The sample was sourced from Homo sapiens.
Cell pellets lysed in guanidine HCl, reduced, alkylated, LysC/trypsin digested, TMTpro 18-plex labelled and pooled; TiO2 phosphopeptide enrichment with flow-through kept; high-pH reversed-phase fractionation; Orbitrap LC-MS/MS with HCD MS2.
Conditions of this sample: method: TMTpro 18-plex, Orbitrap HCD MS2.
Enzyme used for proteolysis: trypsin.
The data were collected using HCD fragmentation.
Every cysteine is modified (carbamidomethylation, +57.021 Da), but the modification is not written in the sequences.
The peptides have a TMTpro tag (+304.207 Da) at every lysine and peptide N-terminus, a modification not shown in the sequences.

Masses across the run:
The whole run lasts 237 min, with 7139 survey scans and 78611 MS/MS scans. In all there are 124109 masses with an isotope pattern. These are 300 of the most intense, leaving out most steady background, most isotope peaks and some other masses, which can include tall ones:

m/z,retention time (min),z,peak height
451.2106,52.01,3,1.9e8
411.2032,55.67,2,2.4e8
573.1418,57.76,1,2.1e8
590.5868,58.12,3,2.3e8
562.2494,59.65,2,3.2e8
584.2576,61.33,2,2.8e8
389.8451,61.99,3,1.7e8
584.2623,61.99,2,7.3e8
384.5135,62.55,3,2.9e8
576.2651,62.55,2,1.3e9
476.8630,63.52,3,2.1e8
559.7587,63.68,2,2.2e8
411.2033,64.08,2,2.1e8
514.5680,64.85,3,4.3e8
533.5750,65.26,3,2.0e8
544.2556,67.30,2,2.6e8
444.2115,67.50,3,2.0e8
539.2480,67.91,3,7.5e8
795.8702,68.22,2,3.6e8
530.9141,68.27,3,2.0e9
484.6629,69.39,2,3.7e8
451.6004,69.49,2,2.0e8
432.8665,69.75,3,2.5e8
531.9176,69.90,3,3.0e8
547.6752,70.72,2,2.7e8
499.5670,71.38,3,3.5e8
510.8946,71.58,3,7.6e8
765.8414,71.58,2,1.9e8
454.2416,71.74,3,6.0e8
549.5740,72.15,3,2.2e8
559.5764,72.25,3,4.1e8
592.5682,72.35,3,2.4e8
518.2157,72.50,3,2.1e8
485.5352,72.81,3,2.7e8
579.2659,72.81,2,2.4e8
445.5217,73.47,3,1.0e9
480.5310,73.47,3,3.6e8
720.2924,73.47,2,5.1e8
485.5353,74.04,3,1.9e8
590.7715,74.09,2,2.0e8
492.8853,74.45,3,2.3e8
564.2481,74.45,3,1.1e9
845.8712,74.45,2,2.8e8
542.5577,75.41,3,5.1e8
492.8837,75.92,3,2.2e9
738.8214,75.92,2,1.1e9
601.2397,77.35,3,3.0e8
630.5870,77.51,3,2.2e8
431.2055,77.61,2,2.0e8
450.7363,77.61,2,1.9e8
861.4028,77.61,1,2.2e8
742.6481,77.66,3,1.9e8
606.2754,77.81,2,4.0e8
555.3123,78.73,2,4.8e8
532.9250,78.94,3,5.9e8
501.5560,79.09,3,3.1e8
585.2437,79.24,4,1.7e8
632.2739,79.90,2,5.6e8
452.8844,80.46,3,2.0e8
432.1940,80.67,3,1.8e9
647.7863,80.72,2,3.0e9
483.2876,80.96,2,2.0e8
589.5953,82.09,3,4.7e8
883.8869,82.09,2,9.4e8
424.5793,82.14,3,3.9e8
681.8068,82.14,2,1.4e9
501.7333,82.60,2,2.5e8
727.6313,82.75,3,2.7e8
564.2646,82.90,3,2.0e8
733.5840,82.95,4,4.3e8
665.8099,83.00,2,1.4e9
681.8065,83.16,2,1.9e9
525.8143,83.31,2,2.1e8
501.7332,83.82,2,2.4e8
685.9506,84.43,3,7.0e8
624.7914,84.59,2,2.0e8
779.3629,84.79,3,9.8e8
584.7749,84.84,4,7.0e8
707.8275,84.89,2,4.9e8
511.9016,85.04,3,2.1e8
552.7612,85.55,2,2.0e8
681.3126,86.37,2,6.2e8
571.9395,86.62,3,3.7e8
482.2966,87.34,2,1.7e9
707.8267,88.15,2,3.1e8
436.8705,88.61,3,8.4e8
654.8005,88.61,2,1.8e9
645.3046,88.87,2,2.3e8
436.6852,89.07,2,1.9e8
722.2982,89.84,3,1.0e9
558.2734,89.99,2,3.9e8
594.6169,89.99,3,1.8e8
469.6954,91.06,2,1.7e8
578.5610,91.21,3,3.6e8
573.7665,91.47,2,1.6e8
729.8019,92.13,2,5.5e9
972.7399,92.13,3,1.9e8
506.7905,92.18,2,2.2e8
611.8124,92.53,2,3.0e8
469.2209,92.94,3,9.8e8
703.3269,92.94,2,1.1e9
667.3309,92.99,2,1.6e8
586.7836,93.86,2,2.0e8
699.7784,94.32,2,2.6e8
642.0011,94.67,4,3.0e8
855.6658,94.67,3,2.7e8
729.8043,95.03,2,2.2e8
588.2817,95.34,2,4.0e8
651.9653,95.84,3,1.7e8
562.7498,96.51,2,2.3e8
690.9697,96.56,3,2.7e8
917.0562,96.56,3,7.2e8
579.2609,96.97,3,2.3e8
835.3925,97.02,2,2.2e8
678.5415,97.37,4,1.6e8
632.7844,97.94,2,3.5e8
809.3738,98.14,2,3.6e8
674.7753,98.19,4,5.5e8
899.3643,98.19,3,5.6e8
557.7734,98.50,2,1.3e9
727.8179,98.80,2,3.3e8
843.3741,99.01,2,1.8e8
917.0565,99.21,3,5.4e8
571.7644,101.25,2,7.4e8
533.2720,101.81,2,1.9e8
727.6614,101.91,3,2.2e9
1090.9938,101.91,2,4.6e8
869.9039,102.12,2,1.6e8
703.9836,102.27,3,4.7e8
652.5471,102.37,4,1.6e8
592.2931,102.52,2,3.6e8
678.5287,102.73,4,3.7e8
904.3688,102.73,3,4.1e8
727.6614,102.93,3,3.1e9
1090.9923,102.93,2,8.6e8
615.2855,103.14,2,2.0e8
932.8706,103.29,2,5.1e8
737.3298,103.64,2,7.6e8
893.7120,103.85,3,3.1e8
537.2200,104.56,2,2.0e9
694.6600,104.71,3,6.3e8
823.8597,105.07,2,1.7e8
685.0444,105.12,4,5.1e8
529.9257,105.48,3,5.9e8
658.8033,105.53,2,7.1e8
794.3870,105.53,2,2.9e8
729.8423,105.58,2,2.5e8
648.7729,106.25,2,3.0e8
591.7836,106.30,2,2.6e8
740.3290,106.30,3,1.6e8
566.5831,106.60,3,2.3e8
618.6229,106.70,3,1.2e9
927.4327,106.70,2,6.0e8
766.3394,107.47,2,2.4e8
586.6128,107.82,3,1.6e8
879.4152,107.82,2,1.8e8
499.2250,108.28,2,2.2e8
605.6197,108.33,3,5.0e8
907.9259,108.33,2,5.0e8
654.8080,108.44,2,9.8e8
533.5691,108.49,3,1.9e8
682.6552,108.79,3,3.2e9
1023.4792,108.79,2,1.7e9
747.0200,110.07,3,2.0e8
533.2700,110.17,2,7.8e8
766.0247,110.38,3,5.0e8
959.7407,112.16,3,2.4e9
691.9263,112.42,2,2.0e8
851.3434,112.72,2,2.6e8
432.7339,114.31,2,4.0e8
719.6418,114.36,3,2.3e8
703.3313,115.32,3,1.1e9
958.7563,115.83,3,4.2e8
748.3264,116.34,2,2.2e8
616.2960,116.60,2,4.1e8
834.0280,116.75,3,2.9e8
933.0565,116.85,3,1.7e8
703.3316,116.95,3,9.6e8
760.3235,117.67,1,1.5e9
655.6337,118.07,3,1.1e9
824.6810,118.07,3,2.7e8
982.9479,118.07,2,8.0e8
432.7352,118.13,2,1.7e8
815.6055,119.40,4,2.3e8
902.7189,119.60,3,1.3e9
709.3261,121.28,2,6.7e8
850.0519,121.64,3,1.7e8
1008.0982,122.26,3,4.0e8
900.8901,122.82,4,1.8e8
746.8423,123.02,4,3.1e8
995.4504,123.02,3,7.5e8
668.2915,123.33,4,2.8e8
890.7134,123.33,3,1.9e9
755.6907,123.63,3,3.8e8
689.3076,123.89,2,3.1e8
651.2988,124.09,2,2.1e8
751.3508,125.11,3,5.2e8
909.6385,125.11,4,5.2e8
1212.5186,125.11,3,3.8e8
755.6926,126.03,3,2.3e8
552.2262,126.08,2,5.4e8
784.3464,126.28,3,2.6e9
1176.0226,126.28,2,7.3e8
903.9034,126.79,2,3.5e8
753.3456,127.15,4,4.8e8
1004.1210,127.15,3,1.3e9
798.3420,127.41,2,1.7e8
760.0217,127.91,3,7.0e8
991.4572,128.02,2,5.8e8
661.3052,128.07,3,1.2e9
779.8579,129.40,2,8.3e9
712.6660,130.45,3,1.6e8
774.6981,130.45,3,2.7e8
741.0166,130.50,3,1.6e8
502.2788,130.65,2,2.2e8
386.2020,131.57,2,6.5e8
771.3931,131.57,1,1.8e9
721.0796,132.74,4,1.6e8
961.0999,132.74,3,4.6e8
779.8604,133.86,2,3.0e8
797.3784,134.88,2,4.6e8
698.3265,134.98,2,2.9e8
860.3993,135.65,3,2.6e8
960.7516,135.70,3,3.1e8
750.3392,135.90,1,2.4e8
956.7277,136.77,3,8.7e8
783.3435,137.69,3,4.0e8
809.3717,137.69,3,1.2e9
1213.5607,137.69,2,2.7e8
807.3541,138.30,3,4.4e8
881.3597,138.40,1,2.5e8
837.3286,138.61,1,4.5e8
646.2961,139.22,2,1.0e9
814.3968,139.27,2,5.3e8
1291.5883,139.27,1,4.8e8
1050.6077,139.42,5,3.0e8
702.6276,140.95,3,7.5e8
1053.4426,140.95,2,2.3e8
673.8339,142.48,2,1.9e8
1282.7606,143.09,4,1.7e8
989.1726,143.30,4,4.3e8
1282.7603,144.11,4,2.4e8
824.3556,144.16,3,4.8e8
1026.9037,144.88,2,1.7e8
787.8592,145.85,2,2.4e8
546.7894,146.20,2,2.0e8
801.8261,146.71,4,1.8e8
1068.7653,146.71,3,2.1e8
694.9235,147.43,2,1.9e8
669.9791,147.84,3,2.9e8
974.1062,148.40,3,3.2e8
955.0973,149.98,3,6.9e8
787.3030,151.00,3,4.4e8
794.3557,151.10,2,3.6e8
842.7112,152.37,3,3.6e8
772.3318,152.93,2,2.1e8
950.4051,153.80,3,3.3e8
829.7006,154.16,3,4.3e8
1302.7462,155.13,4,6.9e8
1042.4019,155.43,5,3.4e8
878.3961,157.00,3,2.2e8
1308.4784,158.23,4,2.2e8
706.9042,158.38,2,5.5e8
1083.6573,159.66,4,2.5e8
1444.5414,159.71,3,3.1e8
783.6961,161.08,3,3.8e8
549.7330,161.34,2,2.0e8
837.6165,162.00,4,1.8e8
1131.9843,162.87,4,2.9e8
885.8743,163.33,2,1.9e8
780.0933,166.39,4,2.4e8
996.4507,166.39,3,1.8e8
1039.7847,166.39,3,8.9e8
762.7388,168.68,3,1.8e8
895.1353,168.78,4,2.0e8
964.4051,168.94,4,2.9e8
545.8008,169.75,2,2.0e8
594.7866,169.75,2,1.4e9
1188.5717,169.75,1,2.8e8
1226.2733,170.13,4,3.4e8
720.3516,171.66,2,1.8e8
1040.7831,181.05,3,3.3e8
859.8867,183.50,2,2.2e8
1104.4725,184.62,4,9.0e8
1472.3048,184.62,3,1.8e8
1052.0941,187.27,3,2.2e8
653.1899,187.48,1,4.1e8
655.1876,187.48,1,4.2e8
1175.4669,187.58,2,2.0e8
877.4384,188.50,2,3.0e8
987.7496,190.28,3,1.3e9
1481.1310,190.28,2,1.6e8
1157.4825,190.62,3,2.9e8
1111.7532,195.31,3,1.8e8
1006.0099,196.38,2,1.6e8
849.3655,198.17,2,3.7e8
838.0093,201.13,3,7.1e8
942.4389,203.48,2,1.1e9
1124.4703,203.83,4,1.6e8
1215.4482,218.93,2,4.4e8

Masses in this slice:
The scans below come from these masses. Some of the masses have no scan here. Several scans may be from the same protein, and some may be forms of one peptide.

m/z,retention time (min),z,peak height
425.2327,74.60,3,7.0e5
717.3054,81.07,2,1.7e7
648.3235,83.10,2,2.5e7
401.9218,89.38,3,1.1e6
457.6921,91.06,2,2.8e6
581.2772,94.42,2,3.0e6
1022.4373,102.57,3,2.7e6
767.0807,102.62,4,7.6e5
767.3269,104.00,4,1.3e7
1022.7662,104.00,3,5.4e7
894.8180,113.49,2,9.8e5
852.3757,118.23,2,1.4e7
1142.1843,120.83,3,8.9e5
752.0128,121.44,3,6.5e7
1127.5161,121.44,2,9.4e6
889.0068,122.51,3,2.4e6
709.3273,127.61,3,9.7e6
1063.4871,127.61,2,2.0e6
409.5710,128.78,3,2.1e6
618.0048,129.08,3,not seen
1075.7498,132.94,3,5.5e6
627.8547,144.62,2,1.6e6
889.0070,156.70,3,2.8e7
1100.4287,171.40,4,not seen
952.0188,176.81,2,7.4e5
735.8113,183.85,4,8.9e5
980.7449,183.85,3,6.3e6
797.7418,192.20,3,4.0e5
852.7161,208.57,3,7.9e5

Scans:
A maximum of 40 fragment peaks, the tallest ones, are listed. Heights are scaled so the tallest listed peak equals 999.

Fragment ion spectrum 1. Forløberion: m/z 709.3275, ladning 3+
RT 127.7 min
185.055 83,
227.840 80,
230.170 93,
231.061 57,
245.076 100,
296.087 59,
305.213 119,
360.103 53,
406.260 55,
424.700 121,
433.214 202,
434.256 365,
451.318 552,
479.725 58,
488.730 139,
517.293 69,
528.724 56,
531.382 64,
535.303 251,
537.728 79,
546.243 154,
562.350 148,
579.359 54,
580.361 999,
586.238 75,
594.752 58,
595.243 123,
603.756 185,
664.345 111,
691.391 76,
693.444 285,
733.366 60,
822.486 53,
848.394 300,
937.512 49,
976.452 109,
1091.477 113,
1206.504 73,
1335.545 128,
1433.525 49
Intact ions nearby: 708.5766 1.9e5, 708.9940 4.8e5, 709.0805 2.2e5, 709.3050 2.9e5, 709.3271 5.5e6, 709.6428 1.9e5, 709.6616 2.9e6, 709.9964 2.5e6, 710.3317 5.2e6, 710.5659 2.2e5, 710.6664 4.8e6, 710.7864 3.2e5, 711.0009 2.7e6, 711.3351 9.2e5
Proposed sequence: ETES[Phospho]DQDDEIEK, probability 99%
Ion assignments: 231.061 [internal-DD]; 245.076 [internal-DE]; 305.213 [whole tag]; 360.103 [internal-DDE]; 406.260 [a(1)]; 434.256 [b(1)]; 451.318 [y(1)]; 517.293 [b(2)-H2O]; 535.303 [b(2)]; 562.350 [y(2)-H2O]; 580.361 [y(2)]; 664.345 [b(3)]; 693.444 [y(3)]; 733.366 [b(4)-H3PO4]; 822.486 [y(4)]; 848.394 [b(5)-H3PO4]; 937.512 [y(5)]; 976.452 [b(6)-H3PO4]; 1091.477 [b(7)-H3PO4]; 1206.504 [b(8)-H3PO4]; 1335.545 [b(9)-H3PO4]; 1433.525 [b(9)]

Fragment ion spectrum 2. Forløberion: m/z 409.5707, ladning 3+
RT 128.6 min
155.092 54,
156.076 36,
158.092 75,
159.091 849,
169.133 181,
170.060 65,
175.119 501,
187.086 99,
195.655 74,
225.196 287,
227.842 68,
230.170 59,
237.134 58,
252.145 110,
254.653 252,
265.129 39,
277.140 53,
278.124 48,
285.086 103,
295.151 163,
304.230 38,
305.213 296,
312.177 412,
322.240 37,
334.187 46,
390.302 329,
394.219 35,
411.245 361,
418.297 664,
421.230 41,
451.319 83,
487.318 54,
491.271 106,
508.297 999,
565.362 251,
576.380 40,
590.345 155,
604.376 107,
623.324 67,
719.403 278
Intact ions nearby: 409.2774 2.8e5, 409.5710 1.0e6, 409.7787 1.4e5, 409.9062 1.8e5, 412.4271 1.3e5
Proposed sequence: IWDPVHR, probability 99%
Ion assignments: 158.092 [y(1)-NH3]; 159.091 [Imm-W]; 175.119 [y(1)]; 237.134 [internal-VH]; 254.653 [y(4)++]; 295.151 [y(2)-NH3]; 305.213 [whole tag]; 312.177 [y(2)]; 334.187 [internal-PVH]; 390.302 [a(1)]; 394.219 [y(3)-NH3]; 411.245 [y(3)]; 418.297 [b(1)]; 491.271 [y(4)-NH3]; 508.297 [y(4)]; 576.380 [a(2)]; 604.376 [b(2)]; 623.324 [y(5)]; 719.403 [b(3)]

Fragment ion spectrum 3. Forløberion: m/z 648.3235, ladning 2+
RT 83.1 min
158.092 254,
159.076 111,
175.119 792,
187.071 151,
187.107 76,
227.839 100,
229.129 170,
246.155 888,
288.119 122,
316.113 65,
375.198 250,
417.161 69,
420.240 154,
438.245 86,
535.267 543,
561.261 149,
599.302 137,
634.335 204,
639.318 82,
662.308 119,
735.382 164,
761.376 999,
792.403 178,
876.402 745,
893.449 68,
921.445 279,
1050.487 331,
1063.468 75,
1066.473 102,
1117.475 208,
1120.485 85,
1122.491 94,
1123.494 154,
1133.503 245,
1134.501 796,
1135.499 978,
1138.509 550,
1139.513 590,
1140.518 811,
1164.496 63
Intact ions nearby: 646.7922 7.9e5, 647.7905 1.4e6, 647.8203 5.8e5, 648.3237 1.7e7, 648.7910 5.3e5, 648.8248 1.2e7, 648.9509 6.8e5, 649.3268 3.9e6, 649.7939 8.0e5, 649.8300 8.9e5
Proposed sequence: DDVTGEEAR, probability 99%
Ion assignments: 158.092 [y(1)-NH3]; 159.076 [internal-TG]; 175.119 [y(1)]; 187.071 [internal-GE]; 229.129 [y(2)-NH3]; 246.155 [y(2)]; 288.119 [internal-TGE]; 316.113 [internal-GEE]; 375.198 [y(3)]; 417.161 [internal-TGEE]; 420.240 [b(1)]; 535.267 [b(2)]; 561.261 [y(5)]; 634.335 [b(3)]; 639.318 [precursor-H2O++]; 662.308 [y(6)]; 735.382 [b(4)]; 761.376 [y(7)]; 792.403 [b(5)]; 876.402 [y(8)]; 893.449 [a(6)]; 921.445 [b(6)]; 1050.487 [b(7)]

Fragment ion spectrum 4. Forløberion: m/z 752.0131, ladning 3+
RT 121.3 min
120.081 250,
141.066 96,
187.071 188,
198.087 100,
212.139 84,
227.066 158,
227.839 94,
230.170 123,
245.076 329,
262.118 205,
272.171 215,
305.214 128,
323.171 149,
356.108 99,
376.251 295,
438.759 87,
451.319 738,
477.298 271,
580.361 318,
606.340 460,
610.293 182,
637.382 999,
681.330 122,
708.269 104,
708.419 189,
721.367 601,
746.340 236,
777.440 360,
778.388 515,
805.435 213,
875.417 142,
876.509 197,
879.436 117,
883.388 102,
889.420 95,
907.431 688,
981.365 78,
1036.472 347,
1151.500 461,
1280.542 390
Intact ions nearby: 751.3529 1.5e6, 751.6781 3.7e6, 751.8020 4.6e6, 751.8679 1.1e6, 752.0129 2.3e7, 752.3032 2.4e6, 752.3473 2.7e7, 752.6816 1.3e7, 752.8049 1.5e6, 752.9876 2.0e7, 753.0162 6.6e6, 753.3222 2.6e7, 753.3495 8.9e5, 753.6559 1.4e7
Proposed sequence: ATEDGEEDEVS[Phospho]AGEK, probability 99%
Ion assignments: 187.071 [internal-GE]; 227.066 [internal-ED-H2O]; 245.076 [internal-ED]; 305.214 [whole tag]; 376.251 [b(1)]; 438.759 [y(6)-H3PO4++]; 451.319 [y(1)]; 477.298 [b(2)]; 580.361 [y(2)]; 606.340 [b(3)]; 637.382 [y(3)]; 708.419 [y(4)]; 721.367 [b(4)]; 746.340 [precursor-NH3+++]; 777.440 [y(5)-H3PO4]; 778.388 [b(5)]; 875.417 [y(5)]; 876.509 [y(6)-H3PO4]; 879.436 [a(6)]; 889.420 [b(6)-H2O]; 907.431 [b(6)]; 1036.472 [b(7)]; 1151.500 [b(8)]; 1280.542 [b(9)]

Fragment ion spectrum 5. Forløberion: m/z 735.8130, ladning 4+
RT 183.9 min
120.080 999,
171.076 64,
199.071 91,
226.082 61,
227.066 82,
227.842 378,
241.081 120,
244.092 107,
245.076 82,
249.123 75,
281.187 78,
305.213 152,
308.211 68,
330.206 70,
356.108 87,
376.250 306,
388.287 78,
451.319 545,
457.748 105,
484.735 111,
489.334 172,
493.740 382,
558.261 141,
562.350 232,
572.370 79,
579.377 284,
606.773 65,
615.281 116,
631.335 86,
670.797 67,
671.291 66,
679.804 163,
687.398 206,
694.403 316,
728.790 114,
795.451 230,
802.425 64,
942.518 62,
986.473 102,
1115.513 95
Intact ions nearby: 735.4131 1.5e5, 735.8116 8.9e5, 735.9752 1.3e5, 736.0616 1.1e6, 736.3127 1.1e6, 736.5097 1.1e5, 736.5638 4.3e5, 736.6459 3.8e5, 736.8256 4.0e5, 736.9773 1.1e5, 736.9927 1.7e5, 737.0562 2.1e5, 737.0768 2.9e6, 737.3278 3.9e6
Proposed sequence: ALT[Phospho]DDS[Phospho]DENEEEDAFTDQK, probability 99%
Ion assignments: 120.080 [Imm-F]; 226.082 [internal-EN-H2O]; 227.066 [internal-DE-H2O]; 244.092 [internal-EN]; 245.076 [internal-DE]; 249.123 [internal-FT]; 305.213 [whole tag]; 376.250 [b(1)]; 451.319 [y(1)]; 489.334 [b(2)]; 562.350 [y(2)-NH3]; 572.370 [b(3)-H3PO4]; 579.377 [y(2)]; 687.398 [b(4)-H3PO4]; 694.403 [y(3)]; 795.451 [y(4)]; 802.425 [b(5)-H3PO4]; 942.518 [y(5)]

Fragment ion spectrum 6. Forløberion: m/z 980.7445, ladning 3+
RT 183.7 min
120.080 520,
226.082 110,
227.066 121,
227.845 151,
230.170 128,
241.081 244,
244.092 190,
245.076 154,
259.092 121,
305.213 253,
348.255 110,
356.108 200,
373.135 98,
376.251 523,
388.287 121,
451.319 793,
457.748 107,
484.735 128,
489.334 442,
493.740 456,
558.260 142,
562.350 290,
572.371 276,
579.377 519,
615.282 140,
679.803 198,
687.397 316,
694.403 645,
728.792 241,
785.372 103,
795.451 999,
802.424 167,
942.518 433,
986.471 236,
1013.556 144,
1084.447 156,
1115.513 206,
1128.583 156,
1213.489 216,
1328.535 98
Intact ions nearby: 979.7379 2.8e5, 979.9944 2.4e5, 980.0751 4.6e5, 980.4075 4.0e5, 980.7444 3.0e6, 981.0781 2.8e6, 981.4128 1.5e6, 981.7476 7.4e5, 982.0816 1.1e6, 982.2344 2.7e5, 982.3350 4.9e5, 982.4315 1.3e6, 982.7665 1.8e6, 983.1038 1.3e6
Same neutral mass as scan 5, in a different charge state and at about the same time. Shared peaks include that scan's b(1), b(2), y(1), y(2), y(3), y(4) and y(5).
Proposed sequence: ALT[Phospho]DDS[Phospho]DENEEEDAFTDQK, probability 99%
Ion assignments: 120.080 [Imm-F]; 226.082 [internal-EN-H2O]; 227.066 [internal-DE-H2O]; 241.081 [internal-EE-H2O]; 244.092 [internal-EN]; 245.076 [internal-DE]; 259.092 [internal-EE]; 305.213 [whole tag]; 348.255 [a(1)]; 373.135 [internal-ENE]; 376.251 [b(1)]; 451.319 [y(1)]; 489.334 [b(2)]; 562.350 [y(2)-NH3]; 572.371 [b(3)-H3PO4]; 579.377 [y(2)]; 687.397 [b(4)-H3PO4]; 694.403 [y(3)]; 785.372 [b(4)]; 795.451 [y(4)]; 802.424 [b(5)-H3PO4]; 942.518 [y(5)]; 1013.556 [y(6)]; 1084.447 [b(7)-H3PO4]; 1128.583 [y(7)]; 1213.489 [b(8)-H3PO4]

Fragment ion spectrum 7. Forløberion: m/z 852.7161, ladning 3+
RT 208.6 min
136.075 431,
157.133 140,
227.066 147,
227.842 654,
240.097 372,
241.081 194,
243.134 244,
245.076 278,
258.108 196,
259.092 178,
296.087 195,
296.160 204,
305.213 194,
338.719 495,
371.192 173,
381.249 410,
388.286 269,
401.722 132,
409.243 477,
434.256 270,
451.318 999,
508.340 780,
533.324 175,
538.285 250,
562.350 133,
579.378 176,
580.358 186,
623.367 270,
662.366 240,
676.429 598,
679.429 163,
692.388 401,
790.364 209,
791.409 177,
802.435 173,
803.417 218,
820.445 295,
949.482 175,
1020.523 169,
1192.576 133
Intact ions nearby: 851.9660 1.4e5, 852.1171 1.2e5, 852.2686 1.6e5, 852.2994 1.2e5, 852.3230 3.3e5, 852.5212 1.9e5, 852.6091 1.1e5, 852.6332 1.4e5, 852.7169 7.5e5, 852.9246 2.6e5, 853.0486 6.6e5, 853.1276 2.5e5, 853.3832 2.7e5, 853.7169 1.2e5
Proposed sequence: no peptide assigned

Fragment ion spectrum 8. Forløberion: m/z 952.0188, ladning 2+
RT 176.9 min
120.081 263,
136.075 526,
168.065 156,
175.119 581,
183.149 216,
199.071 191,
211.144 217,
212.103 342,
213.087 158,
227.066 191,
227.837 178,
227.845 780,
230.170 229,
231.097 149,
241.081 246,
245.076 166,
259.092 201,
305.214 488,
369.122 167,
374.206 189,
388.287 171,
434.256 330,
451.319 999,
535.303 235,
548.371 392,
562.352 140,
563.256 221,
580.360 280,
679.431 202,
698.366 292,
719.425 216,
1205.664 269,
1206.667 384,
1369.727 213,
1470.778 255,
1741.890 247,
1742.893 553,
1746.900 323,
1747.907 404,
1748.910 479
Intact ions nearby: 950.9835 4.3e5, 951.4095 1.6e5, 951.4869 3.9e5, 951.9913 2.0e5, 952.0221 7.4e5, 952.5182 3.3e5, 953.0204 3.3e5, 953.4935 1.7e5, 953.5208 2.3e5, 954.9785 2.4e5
Proposed sequence: ETYPNYLPLYVAR, probability 90%
Ion assignments: 136.075 [Imm-Y]; 175.119 [y(1)]; 305.214 [whole tag]; 434.256 [b(1)]; 535.303 [b(2)]; 698.366 [b(3)]; 1205.664 [y(10)]; 1206.667 [y(10) 13C]

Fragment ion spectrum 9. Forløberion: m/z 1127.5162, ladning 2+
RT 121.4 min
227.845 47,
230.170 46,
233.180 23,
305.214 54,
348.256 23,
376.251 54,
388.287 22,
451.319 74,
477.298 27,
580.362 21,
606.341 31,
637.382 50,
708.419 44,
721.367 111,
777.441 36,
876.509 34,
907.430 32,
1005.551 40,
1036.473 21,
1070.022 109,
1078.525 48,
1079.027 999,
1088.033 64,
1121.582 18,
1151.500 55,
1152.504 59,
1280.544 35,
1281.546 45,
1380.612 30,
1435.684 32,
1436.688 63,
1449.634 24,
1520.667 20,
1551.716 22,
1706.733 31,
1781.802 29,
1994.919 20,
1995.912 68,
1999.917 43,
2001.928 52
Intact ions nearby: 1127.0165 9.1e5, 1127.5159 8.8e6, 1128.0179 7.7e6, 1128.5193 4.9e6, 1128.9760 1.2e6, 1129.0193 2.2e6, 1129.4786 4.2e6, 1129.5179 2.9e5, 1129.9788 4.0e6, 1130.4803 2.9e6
The same neutral mass as scan 4, at another charge and at about the same time. Recurring here: scan 4's b(6), b(7), b(8), b(9), y(1), y(2), y(3) and y(4).
Proposed sequence: ATEDGEEDEVS[Phospho]AGEK, probability 99%
Ion assignments: 305.214 [whole tag]; 348.256 [a(1)]; 376.251 [b(1)]; 451.319 [y(1)]; 477.298 [b(2)]; 580.362 [y(2)]; 606.341 [b(3)]; 637.382 [y(3)]; 708.419 [y(4)]; 721.367 [b(4)]; 777.441 [y(5)-H3PO4]; 876.509 [y(6)-H3PO4]; 907.430 [b(6)]; 1005.551 [y(7)-H3PO4]; 1036.473 [b(7)]; 1078.525 [precursor-H3PO4++]; 1151.500 [b(8)]; 1152.504 [b(8) 13C]; 1280.544 [b(9)]; 1281.546 [b(9) 13C]; 1435.684 [y(11)-H3PO4]

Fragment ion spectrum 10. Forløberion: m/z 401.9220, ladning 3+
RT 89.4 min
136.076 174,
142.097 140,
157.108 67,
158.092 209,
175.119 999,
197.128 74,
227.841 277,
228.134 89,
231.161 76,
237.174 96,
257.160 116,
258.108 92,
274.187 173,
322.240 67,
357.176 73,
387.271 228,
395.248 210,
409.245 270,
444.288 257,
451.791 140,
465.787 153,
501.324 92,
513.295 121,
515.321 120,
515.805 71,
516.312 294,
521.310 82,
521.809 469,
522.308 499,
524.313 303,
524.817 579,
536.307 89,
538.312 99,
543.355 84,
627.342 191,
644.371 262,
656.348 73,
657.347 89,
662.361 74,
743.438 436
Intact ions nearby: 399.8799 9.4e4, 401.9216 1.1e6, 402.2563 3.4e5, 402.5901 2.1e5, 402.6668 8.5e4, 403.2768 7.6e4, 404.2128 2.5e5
Proposed sequence: RVQEIVR, probability 98%
Ion assignments: 157.108 [y(1)-H2O]; 158.092 [y(1)-NH3]; 175.119 [y(1)]; 228.134 [internal-VQ]; 231.161 [b(1)++]; 257.160 [y(2)-NH3]; 258.108 [internal-QE]; 274.187 [y(2)]; 357.176 [internal-VQE]; 387.271 [y(3)]; 409.245 [b(4)++]; 465.787 [b(5)++]; 515.321 [b(6)++]; 516.312 [y(4)]; 543.355 [b(2)-NH3]; 627.342 [y(5)-NH3]; 644.371 [y(5)]; 743.438 [y(6)]

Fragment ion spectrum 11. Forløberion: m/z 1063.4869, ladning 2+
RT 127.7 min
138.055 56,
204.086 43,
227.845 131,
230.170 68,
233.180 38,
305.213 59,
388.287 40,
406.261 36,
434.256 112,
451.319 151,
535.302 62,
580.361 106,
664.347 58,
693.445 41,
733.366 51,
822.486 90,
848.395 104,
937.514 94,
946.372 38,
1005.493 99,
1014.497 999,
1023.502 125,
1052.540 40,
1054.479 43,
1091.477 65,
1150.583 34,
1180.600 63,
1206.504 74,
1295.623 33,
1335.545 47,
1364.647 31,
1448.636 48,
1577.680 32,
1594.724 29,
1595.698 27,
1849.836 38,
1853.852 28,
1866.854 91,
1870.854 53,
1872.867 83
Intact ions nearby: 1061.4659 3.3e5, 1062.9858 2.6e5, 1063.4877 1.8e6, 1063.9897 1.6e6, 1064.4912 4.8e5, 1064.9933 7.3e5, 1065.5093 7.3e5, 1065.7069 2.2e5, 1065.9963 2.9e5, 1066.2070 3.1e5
The same neutral mass as scan 1, in a different charge state and at about the same time. The peaks in common include that scan's b(1), b(2), b(3), y(1), y(2), y(3), y(4) and y(5).
Proposed sequence: ETES[Phospho]DQDDEIEK, probability 99%
Ion assignments: 305.213 [whole tag]; 406.261 [a(1)]; 434.256 [b(1)]; 451.319 [y(1)]; 535.302 [b(2)]; 580.361 [y(2)]; 664.347 [b(3)]; 693.445 [y(3)]; 733.366 [b(4)-H3PO4]; 822.486 [y(4)]; 848.395 [b(5)-H3PO4]; 937.514 [y(5)]; 946.372 [b(5)]; 1014.497 [precursor-H3PO4++]; 1052.540 [y(6)]; 1054.479 [precursor-H2O++]; 1091.477 [b(7)-H3PO4]; 1180.600 [y(7)]; 1206.504 [b(8)-H3PO4]; 1295.623 [y(8)]; 1335.545 [b(9)-H3PO4]; 1364.647 [y(9)-H3PO4]; 1448.636 [b(10)-H3PO4]; 1577.680 [b(11)-H3PO4]; 1594.724 [y(11)-H3PO4]

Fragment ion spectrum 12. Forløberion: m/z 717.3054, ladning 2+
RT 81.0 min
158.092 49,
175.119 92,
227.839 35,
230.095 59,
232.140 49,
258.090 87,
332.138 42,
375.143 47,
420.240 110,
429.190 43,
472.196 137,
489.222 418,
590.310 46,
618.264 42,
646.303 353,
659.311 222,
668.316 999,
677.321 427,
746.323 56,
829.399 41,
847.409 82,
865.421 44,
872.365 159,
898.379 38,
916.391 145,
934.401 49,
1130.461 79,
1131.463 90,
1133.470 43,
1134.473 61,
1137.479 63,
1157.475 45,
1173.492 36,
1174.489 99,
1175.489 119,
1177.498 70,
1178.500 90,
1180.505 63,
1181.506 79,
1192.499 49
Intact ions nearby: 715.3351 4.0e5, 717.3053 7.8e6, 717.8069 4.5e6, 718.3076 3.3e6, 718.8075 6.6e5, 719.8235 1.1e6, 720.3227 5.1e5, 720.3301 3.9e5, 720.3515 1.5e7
Proposed sequence: DTS[Phospho]QEPCGR, probability 65% or DT[Phospho]SQEPCGR, probability 30%
Too few site-determining ions to place the modification firmly.
Ion assignments under the best match: 158.092 [y(1)-NH3]; 175.119 [y(1)]; 230.095 [internal-PC-CO]; 232.140 [y(2)]; 258.090 [internal-PC]; 375.143 [y(3)-NH3]; 420.240 [b(1)]; 472.196 [y(4)-NH3]; 489.222 [y(4)]; 590.310 [b(3)-H3PO4]; 618.264 [y(5)]; 668.316 [precursor-H3PO4++]; 746.323 [y(6)]; 847.409 [b(5)-H3PO4]; 916.391 [y(8)-H3PO4]

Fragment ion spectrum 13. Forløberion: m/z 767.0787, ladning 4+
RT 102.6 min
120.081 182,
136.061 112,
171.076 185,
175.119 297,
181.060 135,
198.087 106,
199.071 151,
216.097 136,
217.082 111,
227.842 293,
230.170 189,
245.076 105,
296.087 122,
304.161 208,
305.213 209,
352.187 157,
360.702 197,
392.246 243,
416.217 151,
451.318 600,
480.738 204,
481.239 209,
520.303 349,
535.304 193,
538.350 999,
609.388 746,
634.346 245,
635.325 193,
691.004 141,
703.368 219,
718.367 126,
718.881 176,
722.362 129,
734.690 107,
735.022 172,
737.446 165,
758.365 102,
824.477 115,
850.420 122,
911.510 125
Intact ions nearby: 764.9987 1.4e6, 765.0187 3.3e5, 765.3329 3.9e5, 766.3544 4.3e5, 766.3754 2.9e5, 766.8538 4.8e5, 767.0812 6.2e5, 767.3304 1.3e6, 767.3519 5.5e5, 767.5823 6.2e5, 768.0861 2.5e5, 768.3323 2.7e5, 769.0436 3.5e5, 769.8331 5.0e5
Proposed sequence: SQNS[Phospho]QESTADESEDDM[Oxidation]SSQASK, probability 90%
Ion assignments: 198.087 [internal-SQ-H2O]; 199.071 [internal-ES-H2O]; 216.097 [internal-SQ]; 217.082 [internal-ES]; 245.076 [internal-DE]; 305.213 [whole tag]; 392.246 [b(1)]; 451.318 [y(1)]; 520.303 [b(2)]; 538.350 [y(2)]; 609.388 [y(3)]; 634.346 [b(3)]; 703.368 [b(4)-H3PO4]; 737.446 [y(4)]; 824.477 [y(5)]; 911.510 [y(6)]

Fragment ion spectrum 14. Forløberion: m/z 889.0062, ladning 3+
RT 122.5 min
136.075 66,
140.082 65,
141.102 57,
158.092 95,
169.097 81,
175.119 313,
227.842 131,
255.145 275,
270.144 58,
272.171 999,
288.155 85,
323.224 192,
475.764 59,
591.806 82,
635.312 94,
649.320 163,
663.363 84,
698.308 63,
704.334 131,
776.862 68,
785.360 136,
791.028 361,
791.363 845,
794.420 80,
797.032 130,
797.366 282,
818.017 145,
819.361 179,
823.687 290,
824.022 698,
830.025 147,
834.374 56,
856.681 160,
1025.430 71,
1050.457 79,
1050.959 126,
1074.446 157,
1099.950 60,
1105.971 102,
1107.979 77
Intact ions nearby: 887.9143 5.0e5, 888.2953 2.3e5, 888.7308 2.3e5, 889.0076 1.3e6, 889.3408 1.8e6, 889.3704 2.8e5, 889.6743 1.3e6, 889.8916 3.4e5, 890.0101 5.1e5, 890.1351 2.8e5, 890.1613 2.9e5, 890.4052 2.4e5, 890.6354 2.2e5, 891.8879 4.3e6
Proposed sequence: LSSSDRYS[Phospho]DAS[Phospho]DDS[Phospho]FSEPR, probability 85% or other, probability 15%
Ion assignments: 136.075 [Imm-Y]; 158.092 [y(1)-NH3]; 175.119 [y(1)]; 255.145 [y(2)-NH3]; 272.171 [y(2)]; 475.764 [b(6)++]; 591.806 [b(8)-H3PO4++]; 635.312 [y(5)]; 649.320 [b(9)-H3PO4++]; 698.308 [b(9)++]; 704.334 [y(6)-H3PO4]; 794.420 [b(5)]; 819.361 [y(7)-H3PO4]

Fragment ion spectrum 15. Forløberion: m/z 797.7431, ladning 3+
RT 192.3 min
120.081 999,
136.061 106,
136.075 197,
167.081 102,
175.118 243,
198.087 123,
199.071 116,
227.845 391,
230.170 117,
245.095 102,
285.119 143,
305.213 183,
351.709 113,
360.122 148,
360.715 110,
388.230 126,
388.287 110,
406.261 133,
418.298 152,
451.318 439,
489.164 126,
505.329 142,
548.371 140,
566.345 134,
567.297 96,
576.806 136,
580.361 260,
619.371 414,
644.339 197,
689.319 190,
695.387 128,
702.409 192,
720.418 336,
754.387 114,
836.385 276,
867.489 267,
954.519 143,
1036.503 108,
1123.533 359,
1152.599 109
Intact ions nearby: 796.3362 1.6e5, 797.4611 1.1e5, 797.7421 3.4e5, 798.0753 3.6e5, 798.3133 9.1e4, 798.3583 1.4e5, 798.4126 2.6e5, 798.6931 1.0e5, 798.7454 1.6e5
Proposed sequence: TVNTFSQSVSSLFGEDNVR, probability 99%
Ion assignments: 120.081 [Imm-F]; 175.118 [y(1)]; 305.213 [whole tag]; 388.230 [y(3)]; 406.261 [b(1)]; 505.329 [b(2)]; 619.371 [b(3)]; 689.319 [y(6)]; 702.409 [b(4)-H2O]; 720.418 [b(4)]; 836.385 [y(7)]; 867.489 [b(5)]; 954.519 [b(6)]; 1036.503 [y(9)]; 1123.533 [y(10)]

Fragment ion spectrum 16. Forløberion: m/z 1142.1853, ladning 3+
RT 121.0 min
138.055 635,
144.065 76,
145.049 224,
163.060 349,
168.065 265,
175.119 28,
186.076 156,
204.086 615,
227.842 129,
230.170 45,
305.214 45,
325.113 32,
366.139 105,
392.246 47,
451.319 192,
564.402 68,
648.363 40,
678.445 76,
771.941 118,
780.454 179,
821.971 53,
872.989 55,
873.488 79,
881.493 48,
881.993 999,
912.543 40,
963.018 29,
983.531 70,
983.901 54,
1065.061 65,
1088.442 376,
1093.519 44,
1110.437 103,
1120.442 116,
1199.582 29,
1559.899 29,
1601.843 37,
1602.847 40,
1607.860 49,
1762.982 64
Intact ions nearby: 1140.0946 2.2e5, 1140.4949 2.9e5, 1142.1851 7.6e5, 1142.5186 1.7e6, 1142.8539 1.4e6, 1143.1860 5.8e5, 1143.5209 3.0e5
Proposed sequence: SAN[Glycan:HexNAc2Hex9]ASFNIK, probability 90%
Ion assignments: 138.055 [ox HexNAc fragment]; 144.065 [ox HexNAc fragment]; 168.065 [ox HexNAc-2H2O]; 186.076 [ox HexNAc-H2O]; 204.086 [ox HexNAc]; 305.214 [whole tag]; 366.139 [ox HexHexNAc]; 392.246 [b(1)]; 451.319 [y(1)]; 564.402 [y(2)]; 648.363 [b(4)]; 678.445 [y(3)]; 780.454 [Y0++]; 881.993 [Y1++]; 912.543 [y(5)]; 983.531 [Y2++]; 1559.899 [Y0]; 1762.982 [Y1]

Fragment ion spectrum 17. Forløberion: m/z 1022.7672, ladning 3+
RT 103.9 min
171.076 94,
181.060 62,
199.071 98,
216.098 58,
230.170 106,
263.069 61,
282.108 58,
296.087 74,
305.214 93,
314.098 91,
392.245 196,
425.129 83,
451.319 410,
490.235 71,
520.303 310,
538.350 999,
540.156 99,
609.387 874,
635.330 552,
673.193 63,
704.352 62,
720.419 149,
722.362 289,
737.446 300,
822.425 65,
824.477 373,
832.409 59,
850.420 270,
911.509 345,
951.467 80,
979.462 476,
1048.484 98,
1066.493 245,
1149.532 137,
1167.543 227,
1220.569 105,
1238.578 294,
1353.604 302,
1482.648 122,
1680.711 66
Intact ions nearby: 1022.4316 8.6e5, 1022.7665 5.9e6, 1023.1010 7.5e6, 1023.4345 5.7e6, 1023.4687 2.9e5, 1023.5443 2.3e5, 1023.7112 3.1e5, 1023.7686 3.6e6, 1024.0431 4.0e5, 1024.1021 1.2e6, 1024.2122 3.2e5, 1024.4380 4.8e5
Relative to scan 13, the neutral mass is about 0.99 Da heavier. Recurring here: that scan's b(1), b(2), y(1), y(2), y(3), y(4), y(5) and y(6). Shifted by that mass: that scan's b(3) to 635.330.
Proposed sequence: SQN[Deamidated]SQES[Phospho]TADESEDDM[Oxidation]SSQASK, probability 90%
Ion assignments: 216.098 [internal-SQ]; 263.069 [internal-DM[Oxidation]]; 305.214 [whole tag]; 392.245 [b(1)]; 451.319 [y(1)]; 520.303 [b(2)]; 538.350 [y(2)]; 609.387 [y(3)]; 635.330 [b(3)]; 704.352 [b(4)-H2O]; 720.419 [y(4)-NH3]; 722.362 [b(4)]; 737.446 [y(4)]; 822.425 [a(5)]; 824.477 [y(5)]; 832.409 [b(5)-H2O]; 850.420 [b(5)]; 911.509 [y(6)]; 951.467 [a(6)]; 979.462 [b(6)]; 1048.484 [b(7)-H3PO4]; 1149.532 [b(8)-H3PO4]; 1220.569 [b(9)-H3PO4]; 1680.711 [b(13)-H3PO4]

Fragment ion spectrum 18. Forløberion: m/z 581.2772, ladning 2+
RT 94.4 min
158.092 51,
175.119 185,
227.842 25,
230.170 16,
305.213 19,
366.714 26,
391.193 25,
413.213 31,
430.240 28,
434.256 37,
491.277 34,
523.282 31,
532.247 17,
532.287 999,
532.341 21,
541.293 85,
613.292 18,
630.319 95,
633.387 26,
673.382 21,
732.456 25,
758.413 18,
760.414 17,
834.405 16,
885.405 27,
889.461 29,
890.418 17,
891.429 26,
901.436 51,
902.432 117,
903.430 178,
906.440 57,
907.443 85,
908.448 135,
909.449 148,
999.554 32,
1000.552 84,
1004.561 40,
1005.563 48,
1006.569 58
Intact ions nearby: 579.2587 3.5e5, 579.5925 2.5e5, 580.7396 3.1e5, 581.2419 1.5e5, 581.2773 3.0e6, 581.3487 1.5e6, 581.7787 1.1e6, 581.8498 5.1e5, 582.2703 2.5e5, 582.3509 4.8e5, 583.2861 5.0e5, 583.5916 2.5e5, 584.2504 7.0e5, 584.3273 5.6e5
Proposed sequence: EGLS[Phospho]SER, probability 55% or other, probability 45%
Ion assignments: 158.092 [y(1)-NH3]; 175.119 [y(1)]; 305.213 [whole tag]; 391.193 [y(3)]; 434.256 [b(1)]; 491.277 [b(2)]; 532.287 [precursor-H3PO4++]; 630.319 [y(6)-H3PO4]; 673.382 [b(4)-H3PO4]; 760.414 [b(5)-H3PO4]; 889.461 [b(6)-H3PO4]
Probable co-eluting peptide: VQTVPSAR/2 at m/z 581.35, with 430.240 [y(4)]; 532.341 [b(2)]; 633.387 [b(3)]; 732.456 [b(4)]; 758.413 [y(7)]

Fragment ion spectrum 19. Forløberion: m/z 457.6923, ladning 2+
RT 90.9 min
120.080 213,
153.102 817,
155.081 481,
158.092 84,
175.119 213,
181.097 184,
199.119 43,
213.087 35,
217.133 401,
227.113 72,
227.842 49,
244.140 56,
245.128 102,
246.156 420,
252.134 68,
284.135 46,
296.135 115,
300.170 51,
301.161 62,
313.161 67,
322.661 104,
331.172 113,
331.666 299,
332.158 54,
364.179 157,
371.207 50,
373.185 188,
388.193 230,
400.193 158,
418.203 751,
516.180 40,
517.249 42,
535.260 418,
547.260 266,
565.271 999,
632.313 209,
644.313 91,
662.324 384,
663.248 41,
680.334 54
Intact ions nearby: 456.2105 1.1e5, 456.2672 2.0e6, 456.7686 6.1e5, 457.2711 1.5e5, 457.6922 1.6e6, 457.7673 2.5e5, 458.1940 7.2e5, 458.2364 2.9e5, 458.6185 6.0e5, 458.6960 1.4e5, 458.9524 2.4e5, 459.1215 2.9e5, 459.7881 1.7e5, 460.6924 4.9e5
Proposed sequence: unknown

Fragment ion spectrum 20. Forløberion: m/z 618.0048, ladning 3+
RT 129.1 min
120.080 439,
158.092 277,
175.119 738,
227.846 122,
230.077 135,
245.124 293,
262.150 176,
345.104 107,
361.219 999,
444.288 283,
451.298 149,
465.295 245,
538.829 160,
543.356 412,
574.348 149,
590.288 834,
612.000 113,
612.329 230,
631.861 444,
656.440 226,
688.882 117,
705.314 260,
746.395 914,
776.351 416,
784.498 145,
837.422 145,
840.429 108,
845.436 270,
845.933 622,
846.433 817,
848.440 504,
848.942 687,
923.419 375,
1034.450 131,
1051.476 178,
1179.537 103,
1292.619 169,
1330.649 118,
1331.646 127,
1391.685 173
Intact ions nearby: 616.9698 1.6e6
Proposed sequence: RVLQQFADNDVSR, probability 99%
Ion assignments: 120.080 [Imm-F]; 158.092 [y(1)-NH3]; 175.119 [y(1)]; 230.077 [internal-DN]; 245.124 [y(2)-NH3]; 262.150 [y(2)]; 345.104 [internal-DND]; 361.219 [y(3)]; 465.295 [b(5)++]; 538.829 [b(6)++]; 543.356 [b(2)-NH3]; 574.348 [b(7)++]; 590.288 [y(5)]; 612.000 [precursor-H2O+++]; 612.329 [precursor-NH3+++]; 631.861 [b(8)++]; 656.440 [b(3)-NH3]; 688.882 [b(9)++]; 705.314 [y(6)]; 746.395 [b(10)++]; 776.351 [y(7)]; 784.498 [b(4)-NH3]; 923.419 [y(8)]; 1034.450 [y(9)-NH3]; 1051.476 [y(9)]; 1179.537 [y(10)]; 1292.619 [y(11)]; 1391.685 [y(12)]

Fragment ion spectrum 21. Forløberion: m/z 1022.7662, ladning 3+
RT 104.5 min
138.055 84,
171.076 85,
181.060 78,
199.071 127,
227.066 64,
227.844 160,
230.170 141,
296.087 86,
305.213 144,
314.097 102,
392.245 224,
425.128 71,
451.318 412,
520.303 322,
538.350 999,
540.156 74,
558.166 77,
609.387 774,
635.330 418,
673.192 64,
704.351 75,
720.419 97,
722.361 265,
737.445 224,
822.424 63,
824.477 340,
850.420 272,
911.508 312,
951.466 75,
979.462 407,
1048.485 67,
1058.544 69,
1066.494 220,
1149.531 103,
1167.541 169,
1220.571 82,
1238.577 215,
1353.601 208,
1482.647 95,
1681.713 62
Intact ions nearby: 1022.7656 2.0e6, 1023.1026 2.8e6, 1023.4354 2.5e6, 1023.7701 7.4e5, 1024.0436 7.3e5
The same precursor as scan 17. A modification may sit on another residue here, which would move the fragments between the two sites. Shared peaks include scan 17's b(2), b(3), y(1), y(2), y(3), y(4), y(5) and y(6).
Proposed sequence: SQN[Deamidated]S[Phospho]QESTADESEDDM[Oxidation]SSQASK, probability 90%
Ion assignments: 305.213 [whole tag]; 392.245 [b(1)]; 451.318 [y(1)]; 520.303 [b(2)]; 538.350 [y(2)]; 609.387 [y(3)]; 635.330 [b(3)]; 704.351 [b(4)-H3PO4]; 720.419 [y(4)-NH3]; 737.445 [y(4)]; 824.477 [y(5)]; 911.508 [y(6)]; 1048.485 [b(7)-H3PO4]; 1058.544 [y(7)]; 1149.531 [b(8)-H3PO4]; 1220.571 [b(9)-H3PO4]

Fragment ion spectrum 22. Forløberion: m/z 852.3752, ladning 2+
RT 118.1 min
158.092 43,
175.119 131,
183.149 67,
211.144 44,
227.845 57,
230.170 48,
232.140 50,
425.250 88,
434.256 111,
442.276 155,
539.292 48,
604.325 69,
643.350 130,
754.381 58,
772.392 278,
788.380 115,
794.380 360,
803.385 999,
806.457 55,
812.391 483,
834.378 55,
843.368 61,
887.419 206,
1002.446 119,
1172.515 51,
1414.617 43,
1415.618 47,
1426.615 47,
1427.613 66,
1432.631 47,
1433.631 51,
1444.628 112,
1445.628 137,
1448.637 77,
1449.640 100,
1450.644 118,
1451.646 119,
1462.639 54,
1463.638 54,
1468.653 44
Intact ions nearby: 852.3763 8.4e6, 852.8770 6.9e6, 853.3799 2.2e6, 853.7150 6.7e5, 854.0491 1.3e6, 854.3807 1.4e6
Proposed sequence: EST[Phospho]DDESNPLGR, probability 50% or ES[Phospho]TDDESNPLGR, probability 50%
Too few site-determining ions to place the modification firmly.
Ion assignments under the best match: 158.092 [y(1)-NH3]; 175.119 [y(1)]; 183.149 [internal-PL-CO]; 211.144 [internal-PL]; 232.140 [y(2)]; 425.250 [y(4)-NH3]; 434.256 [b(1)]; 442.276 [y(4)]; 539.292 [y(5)-NH3]; 604.325 [b(3)-H3PO4]; 643.350 [y(6)]; 754.381 [y(7)-H2O]; 772.392 [y(7)]; 803.385 [precursor-H3PO4++]; 834.378 [b(5)-H3PO4]; 843.368 [precursor-H2O++]; 887.419 [y(8)]; 1002.446 [y(9)]; 1172.515 [y(11)-H3PO4]

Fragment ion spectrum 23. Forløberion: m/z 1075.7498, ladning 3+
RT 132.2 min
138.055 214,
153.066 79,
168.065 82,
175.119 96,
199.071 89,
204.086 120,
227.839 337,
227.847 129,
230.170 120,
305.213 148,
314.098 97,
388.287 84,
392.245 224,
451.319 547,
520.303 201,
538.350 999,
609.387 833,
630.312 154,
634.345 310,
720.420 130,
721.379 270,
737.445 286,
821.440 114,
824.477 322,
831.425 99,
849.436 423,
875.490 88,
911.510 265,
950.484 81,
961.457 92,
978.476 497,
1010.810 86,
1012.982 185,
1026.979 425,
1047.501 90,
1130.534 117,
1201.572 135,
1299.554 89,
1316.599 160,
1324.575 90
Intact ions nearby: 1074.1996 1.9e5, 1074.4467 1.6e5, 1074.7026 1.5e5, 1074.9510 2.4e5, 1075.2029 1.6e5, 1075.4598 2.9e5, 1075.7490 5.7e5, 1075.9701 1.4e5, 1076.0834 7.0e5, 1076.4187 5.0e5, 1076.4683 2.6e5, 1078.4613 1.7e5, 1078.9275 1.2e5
Against scan 13, the neutral mass is about 159.94 Da heavier. Recurring here: that scan's b(2), b(3), y(1), y(2), y(3), y(4), y(5) and y(6).
Proposed sequence: SQNSQES[Phospho]T[Phospho]ADES[Phospho]EDDM[Oxidation]SSQASK, probability 90%
Ion assignments: 305.213 [whole tag]; 392.245 [b(1)]; 451.319 [y(1)]; 520.303 [b(2)]; 538.350 [y(2)]; 609.387 [y(3)]; 634.345 [b(3)]; 720.420 [y(4)-NH3]; 721.379 [b(4)]; 737.445 [y(4)]; 821.440 [a(5)]; 824.477 [y(5)]; 831.425 [b(5)-H2O]; 849.436 [b(5)]; 911.510 [y(6)]; 950.484 [a(6)]; 961.457 [b(6)-NH3]; 978.476 [b(6)]; 1047.501 [b(7)-H3PO4]; 1299.554 [b(9)-H3PO4]

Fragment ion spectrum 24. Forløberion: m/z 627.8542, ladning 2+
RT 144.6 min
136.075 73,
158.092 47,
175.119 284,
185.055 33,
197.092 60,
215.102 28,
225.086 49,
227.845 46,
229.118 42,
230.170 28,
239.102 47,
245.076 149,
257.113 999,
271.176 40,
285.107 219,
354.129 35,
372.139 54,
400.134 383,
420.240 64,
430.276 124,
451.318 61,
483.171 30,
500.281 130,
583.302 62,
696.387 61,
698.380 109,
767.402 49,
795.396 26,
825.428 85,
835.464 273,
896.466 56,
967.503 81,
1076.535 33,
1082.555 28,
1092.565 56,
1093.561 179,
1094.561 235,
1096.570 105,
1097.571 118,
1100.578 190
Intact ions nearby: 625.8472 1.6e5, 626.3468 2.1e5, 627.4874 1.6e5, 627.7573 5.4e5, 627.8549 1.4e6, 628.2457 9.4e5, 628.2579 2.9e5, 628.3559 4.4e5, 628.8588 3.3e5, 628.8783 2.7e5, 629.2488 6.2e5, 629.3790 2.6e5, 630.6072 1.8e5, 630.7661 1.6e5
Proposed sequence: DYLEAAIR, probability 99%
Ion assignments: 136.075 [Imm-Y]; 158.092 [y(1)-NH3]; 175.119 [y(1)]; 271.176 [y(2)-NH3]; 420.240 [b(1)]; 430.276 [y(4)]; 583.302 [b(2)]; 696.387 [b(3)]; 825.428 [b(4)]; 835.464 [y(7)]; 896.466 [b(5)]; 967.503 [b(6)]

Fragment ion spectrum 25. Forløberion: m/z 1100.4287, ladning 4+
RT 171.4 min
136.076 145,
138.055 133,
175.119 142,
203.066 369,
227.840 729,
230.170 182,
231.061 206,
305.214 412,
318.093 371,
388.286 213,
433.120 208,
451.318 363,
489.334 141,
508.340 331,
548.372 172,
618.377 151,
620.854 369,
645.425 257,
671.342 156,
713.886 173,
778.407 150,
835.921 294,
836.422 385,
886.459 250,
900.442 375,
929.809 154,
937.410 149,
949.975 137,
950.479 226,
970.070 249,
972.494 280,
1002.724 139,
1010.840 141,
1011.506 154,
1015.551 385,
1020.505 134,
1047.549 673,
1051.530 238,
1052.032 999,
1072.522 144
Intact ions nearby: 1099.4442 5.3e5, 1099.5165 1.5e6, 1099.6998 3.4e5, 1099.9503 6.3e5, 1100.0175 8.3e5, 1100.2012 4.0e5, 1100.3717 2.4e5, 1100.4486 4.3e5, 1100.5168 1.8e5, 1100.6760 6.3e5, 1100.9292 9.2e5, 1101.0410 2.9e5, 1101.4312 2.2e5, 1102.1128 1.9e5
Proposed sequence: SKATEDGEEDEVS[Phospho]AGEKEQDS[Phospho]DES[Phospho]YDDS[Phospho]D, probability 45% or SKATEDGEEDEVSAGEKEQDS[Phospho]DES[Phospho]Y[Phospho]DDS[Phospho]D, probability 10% or SKATEDGEEDEVS[Phospho]AGEKEQDS[Phospho]DESY[Phospho]DDS[Phospho]D, probability 5% or SKATEDGEEDEVS[Phospho]AGEKEQDSDES[Phospho]Y[Phospho]DDS[Phospho]D, probability 5% or other, probability 35%
Too few site-determining ions to place the modification firmly.
Ion assignments under the best match: 136.076 [Imm-Y]; 203.066 [y(2)-H3PO4]; 305.214 [whole tag]; 318.093 [y(3)-H3PO4]; 433.120 [y(4)-H3PO4]; 620.854 [b(6)++]; 713.886 [b(8)++]; 778.407 [b(9)++]; 835.921 [b(10)++]; 836.422 [b(10)++ 13C]; 900.442 [b(11)++]; 949.975 [b(12)++]; 950.479 [b(12)++ 13C]

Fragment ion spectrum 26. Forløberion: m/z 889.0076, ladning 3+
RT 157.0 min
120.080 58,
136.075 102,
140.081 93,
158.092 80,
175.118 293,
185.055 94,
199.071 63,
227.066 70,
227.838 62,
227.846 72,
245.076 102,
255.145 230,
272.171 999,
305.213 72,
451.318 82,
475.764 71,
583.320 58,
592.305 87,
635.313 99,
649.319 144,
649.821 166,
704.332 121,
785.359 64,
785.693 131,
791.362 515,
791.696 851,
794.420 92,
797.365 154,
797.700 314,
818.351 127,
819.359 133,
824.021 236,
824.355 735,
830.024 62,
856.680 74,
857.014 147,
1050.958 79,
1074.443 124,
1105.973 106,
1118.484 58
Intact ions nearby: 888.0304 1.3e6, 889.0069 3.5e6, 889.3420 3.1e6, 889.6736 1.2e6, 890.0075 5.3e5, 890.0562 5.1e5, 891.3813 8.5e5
Same precursor as scan 14, but 35 min later. Shared peaks include that scan's b(5), b(6)++, y(1), y(2) and y(5).
Proposed sequence: LSSSDRYS[Phospho]DAS[Phospho]DDS[Phospho]FSEPR, probability 80% or other, probability 20%
Ion assignments: 120.080 [Imm-F]; 136.075 [Imm-Y]; 158.092 [y(1)-NH3]; 175.118 [y(1)]; 255.145 [y(2)-NH3]; 272.171 [y(2)]; 305.213 [whole tag]; 475.764 [b(6)++]; 635.313 [y(5)]; 649.319 [b(9)-H3PO4++]; 649.821 [b(9)-H3PO4++ 13C]; 704.332 [y(6)-H3PO4]; 794.420 [b(5)]; 819.359 [y(7)-H3PO4]

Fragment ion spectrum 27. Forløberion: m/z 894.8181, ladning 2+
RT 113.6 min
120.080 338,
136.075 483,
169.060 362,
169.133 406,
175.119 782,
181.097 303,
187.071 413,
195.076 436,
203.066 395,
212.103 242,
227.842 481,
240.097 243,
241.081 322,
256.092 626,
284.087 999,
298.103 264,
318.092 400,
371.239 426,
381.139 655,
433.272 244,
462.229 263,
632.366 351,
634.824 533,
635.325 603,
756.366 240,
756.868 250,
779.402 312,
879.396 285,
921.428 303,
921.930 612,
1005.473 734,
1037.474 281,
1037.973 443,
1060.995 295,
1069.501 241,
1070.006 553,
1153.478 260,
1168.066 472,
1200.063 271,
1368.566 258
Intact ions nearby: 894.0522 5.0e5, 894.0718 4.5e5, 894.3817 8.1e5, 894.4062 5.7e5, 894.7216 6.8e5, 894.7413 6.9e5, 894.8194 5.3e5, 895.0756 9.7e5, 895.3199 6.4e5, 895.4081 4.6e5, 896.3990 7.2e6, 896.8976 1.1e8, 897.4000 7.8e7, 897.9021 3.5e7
Proposed sequence: EQDSDESYDDS[Phospho]D, probability 65% or EQDSDES[Phospho]YDDSD, probability 20% or other, probability 15%
Too few site-determining ions to place the modification firmly.
Ion assignments under the best match: 136.075 [Imm-Y]; 203.066 [y(2)-H3PO4]; 318.092 [y(3)-H3PO4]; 879.396 [b(5)]

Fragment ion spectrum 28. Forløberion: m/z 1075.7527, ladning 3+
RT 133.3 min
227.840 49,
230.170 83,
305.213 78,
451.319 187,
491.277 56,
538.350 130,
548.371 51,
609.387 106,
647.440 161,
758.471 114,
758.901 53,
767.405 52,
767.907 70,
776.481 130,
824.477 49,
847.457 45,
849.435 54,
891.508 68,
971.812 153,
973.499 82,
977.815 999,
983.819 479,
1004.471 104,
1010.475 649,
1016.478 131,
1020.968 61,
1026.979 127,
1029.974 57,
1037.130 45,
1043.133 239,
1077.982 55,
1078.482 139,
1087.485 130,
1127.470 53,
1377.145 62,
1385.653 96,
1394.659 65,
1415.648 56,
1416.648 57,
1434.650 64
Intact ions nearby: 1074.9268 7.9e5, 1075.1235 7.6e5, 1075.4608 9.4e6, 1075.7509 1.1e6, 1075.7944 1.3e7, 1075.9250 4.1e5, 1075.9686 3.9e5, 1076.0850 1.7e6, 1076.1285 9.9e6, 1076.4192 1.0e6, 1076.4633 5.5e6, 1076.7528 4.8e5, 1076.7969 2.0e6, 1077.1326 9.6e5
Proposed sequence: unknown

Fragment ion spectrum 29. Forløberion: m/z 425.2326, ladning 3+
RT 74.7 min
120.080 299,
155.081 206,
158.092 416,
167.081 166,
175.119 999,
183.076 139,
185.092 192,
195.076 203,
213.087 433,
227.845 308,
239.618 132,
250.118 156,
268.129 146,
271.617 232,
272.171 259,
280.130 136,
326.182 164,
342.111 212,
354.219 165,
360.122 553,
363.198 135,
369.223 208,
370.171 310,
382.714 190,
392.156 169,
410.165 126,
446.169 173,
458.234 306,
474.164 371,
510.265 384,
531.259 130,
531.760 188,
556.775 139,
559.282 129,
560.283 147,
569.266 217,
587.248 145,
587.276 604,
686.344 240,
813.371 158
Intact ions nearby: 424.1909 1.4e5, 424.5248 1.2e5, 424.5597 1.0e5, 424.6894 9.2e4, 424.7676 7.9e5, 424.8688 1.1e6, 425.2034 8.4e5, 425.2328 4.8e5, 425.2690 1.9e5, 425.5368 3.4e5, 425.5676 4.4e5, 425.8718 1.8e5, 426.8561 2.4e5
Proposed sequence: RSTDFTSR, probability 98%
Ion assignments: 120.080 [Imm-F]; 158.092 [y(1)-NH3]; 175.119 [y(1)]; 363.198 [y(3)]; 382.714 [b(4)++]; 510.265 [y(4)]; 813.371 [y(7)]

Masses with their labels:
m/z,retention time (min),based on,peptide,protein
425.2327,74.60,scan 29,RSTDFTSR,DHX15
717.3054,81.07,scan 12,DTS[Phospho]QEPCGR (site uncertain),ANK3
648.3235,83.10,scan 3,DDVTGEEAR,PTK7
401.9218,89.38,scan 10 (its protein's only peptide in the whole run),RVQEIVR,RPUSD4 (rests on one peptide)
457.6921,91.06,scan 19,not assigned,-
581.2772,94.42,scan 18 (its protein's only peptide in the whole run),EGLS[Phospho]SER (uncertain),"KDM5B, if the peptide is right (rests on one peptide)"
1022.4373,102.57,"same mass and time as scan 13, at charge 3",SQNS[Phospho]QESTADESEDDM[Oxidation]SSQASK,FANCD2
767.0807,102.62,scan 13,SQNS[Phospho]QESTADESEDDM[Oxidation]SSQASK,FANCD2
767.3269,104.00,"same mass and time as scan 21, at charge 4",SQN[Deamidated]S[Phospho]QESTADESEDDM[Oxidation]SSQASK,FANCD2
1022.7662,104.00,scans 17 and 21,SQN[Deamidated]S[Phospho]QESTADESEDDM[Oxidation]SSQASK,FANCD2
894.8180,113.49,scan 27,EQDSDESYDDS[Phospho]D (site uncertain),FANCD2
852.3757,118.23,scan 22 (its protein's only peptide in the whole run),EST[Phospho]DDESNPLGR (site uncertain),TRIP12 (rests on one peptide)
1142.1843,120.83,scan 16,SAN[Glycan:HexNAc2Hex9]ASFNIK,PTK7
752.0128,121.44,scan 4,ATEDGEEDEVS[Phospho]AGEK,FANCD2
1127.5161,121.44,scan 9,ATEDGEEDEVS[Phospho]AGEK,FANCD2
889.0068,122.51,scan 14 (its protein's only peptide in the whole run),LSSSDRYS[Phospho]DAS[Phospho]DDS[Phospho]FSEPR,CTPS2 (rests on one peptide)
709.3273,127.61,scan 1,ETES[Phospho]DQDDEIEK,ANK3
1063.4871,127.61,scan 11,ETES[Phospho]DQDDEIEK,ANK3
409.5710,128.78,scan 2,IWDPVHR,TPP2
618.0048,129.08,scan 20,RVLQQFADNDVSR,HSD17B4
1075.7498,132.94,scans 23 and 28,SQNSQES[Phospho]T[Phospho]ADES[Phospho]EDDM[Oxidation]SSQASK,FANCD2
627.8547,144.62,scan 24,DYLEAAIR,DHX15
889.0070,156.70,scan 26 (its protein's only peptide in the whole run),LSSSDRYS[Phospho]DAS[Phospho]DDS[Phospho]FSEPR (uncertain),"CTPS2, if the peptide is right (rests on one peptide)"
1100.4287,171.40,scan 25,SKATEDGEEDEVS[Phospho]AGEKEQDS[Phospho]DES[Phospho]YDDS[Phospho]D (only a guess),"FANCD2, if the peptide is right"
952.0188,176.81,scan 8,ETYPNYLPLYVAR,TPP2
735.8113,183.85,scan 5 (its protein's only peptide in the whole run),ALT[Phospho]DDS[Phospho]DENEEEDAFTDQK,PATJ (rests on one peptide)
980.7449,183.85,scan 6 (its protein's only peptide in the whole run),ALT[Phospho]DDS[Phospho]DENEEEDAFTDQK,PATJ (rests on one peptide)
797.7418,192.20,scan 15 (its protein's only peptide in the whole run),TVNTFSQSVSSLFGEDNVR,BRI3BP (rests on one peptide)
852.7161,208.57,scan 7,not assigned,-

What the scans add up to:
- Scans 1, 11 and 12: 2 peptides of Ankyrin-3 (ANK3, Q12955). These scans cover residues 1403-1411 and 1442-1453 of its 4377 residues.
- Scans 2 and 8: 2 peptides of Tripeptidyl-peptidase 2 (TPP2, P29144). These scans cover residues 137-143 and 1047-1059 of its 1249 residues.
- Scans 3 and 16: 2 peptides of Inactive tyrosine-protein kinase 7 (PTK7, Q13308). These scans cover residues 105-122 of its 1070 residues.
- Scans 4, 9, 13, 17, 21, 23 and 27: 3 peptides of Fanconi anemia group D2 protein (FANCD2, Q9BXW9). These scans cover residues 1401-1422 and 1425-1451 of its 1451 residues. Scan 25 may belong here too.
- Scans 24 and 29: 2 peptides of ATP-dependent RNA helicase DHX15 (DHX15, O43143). These scans cover residues 330-337 and 676-683 of its 795 residues.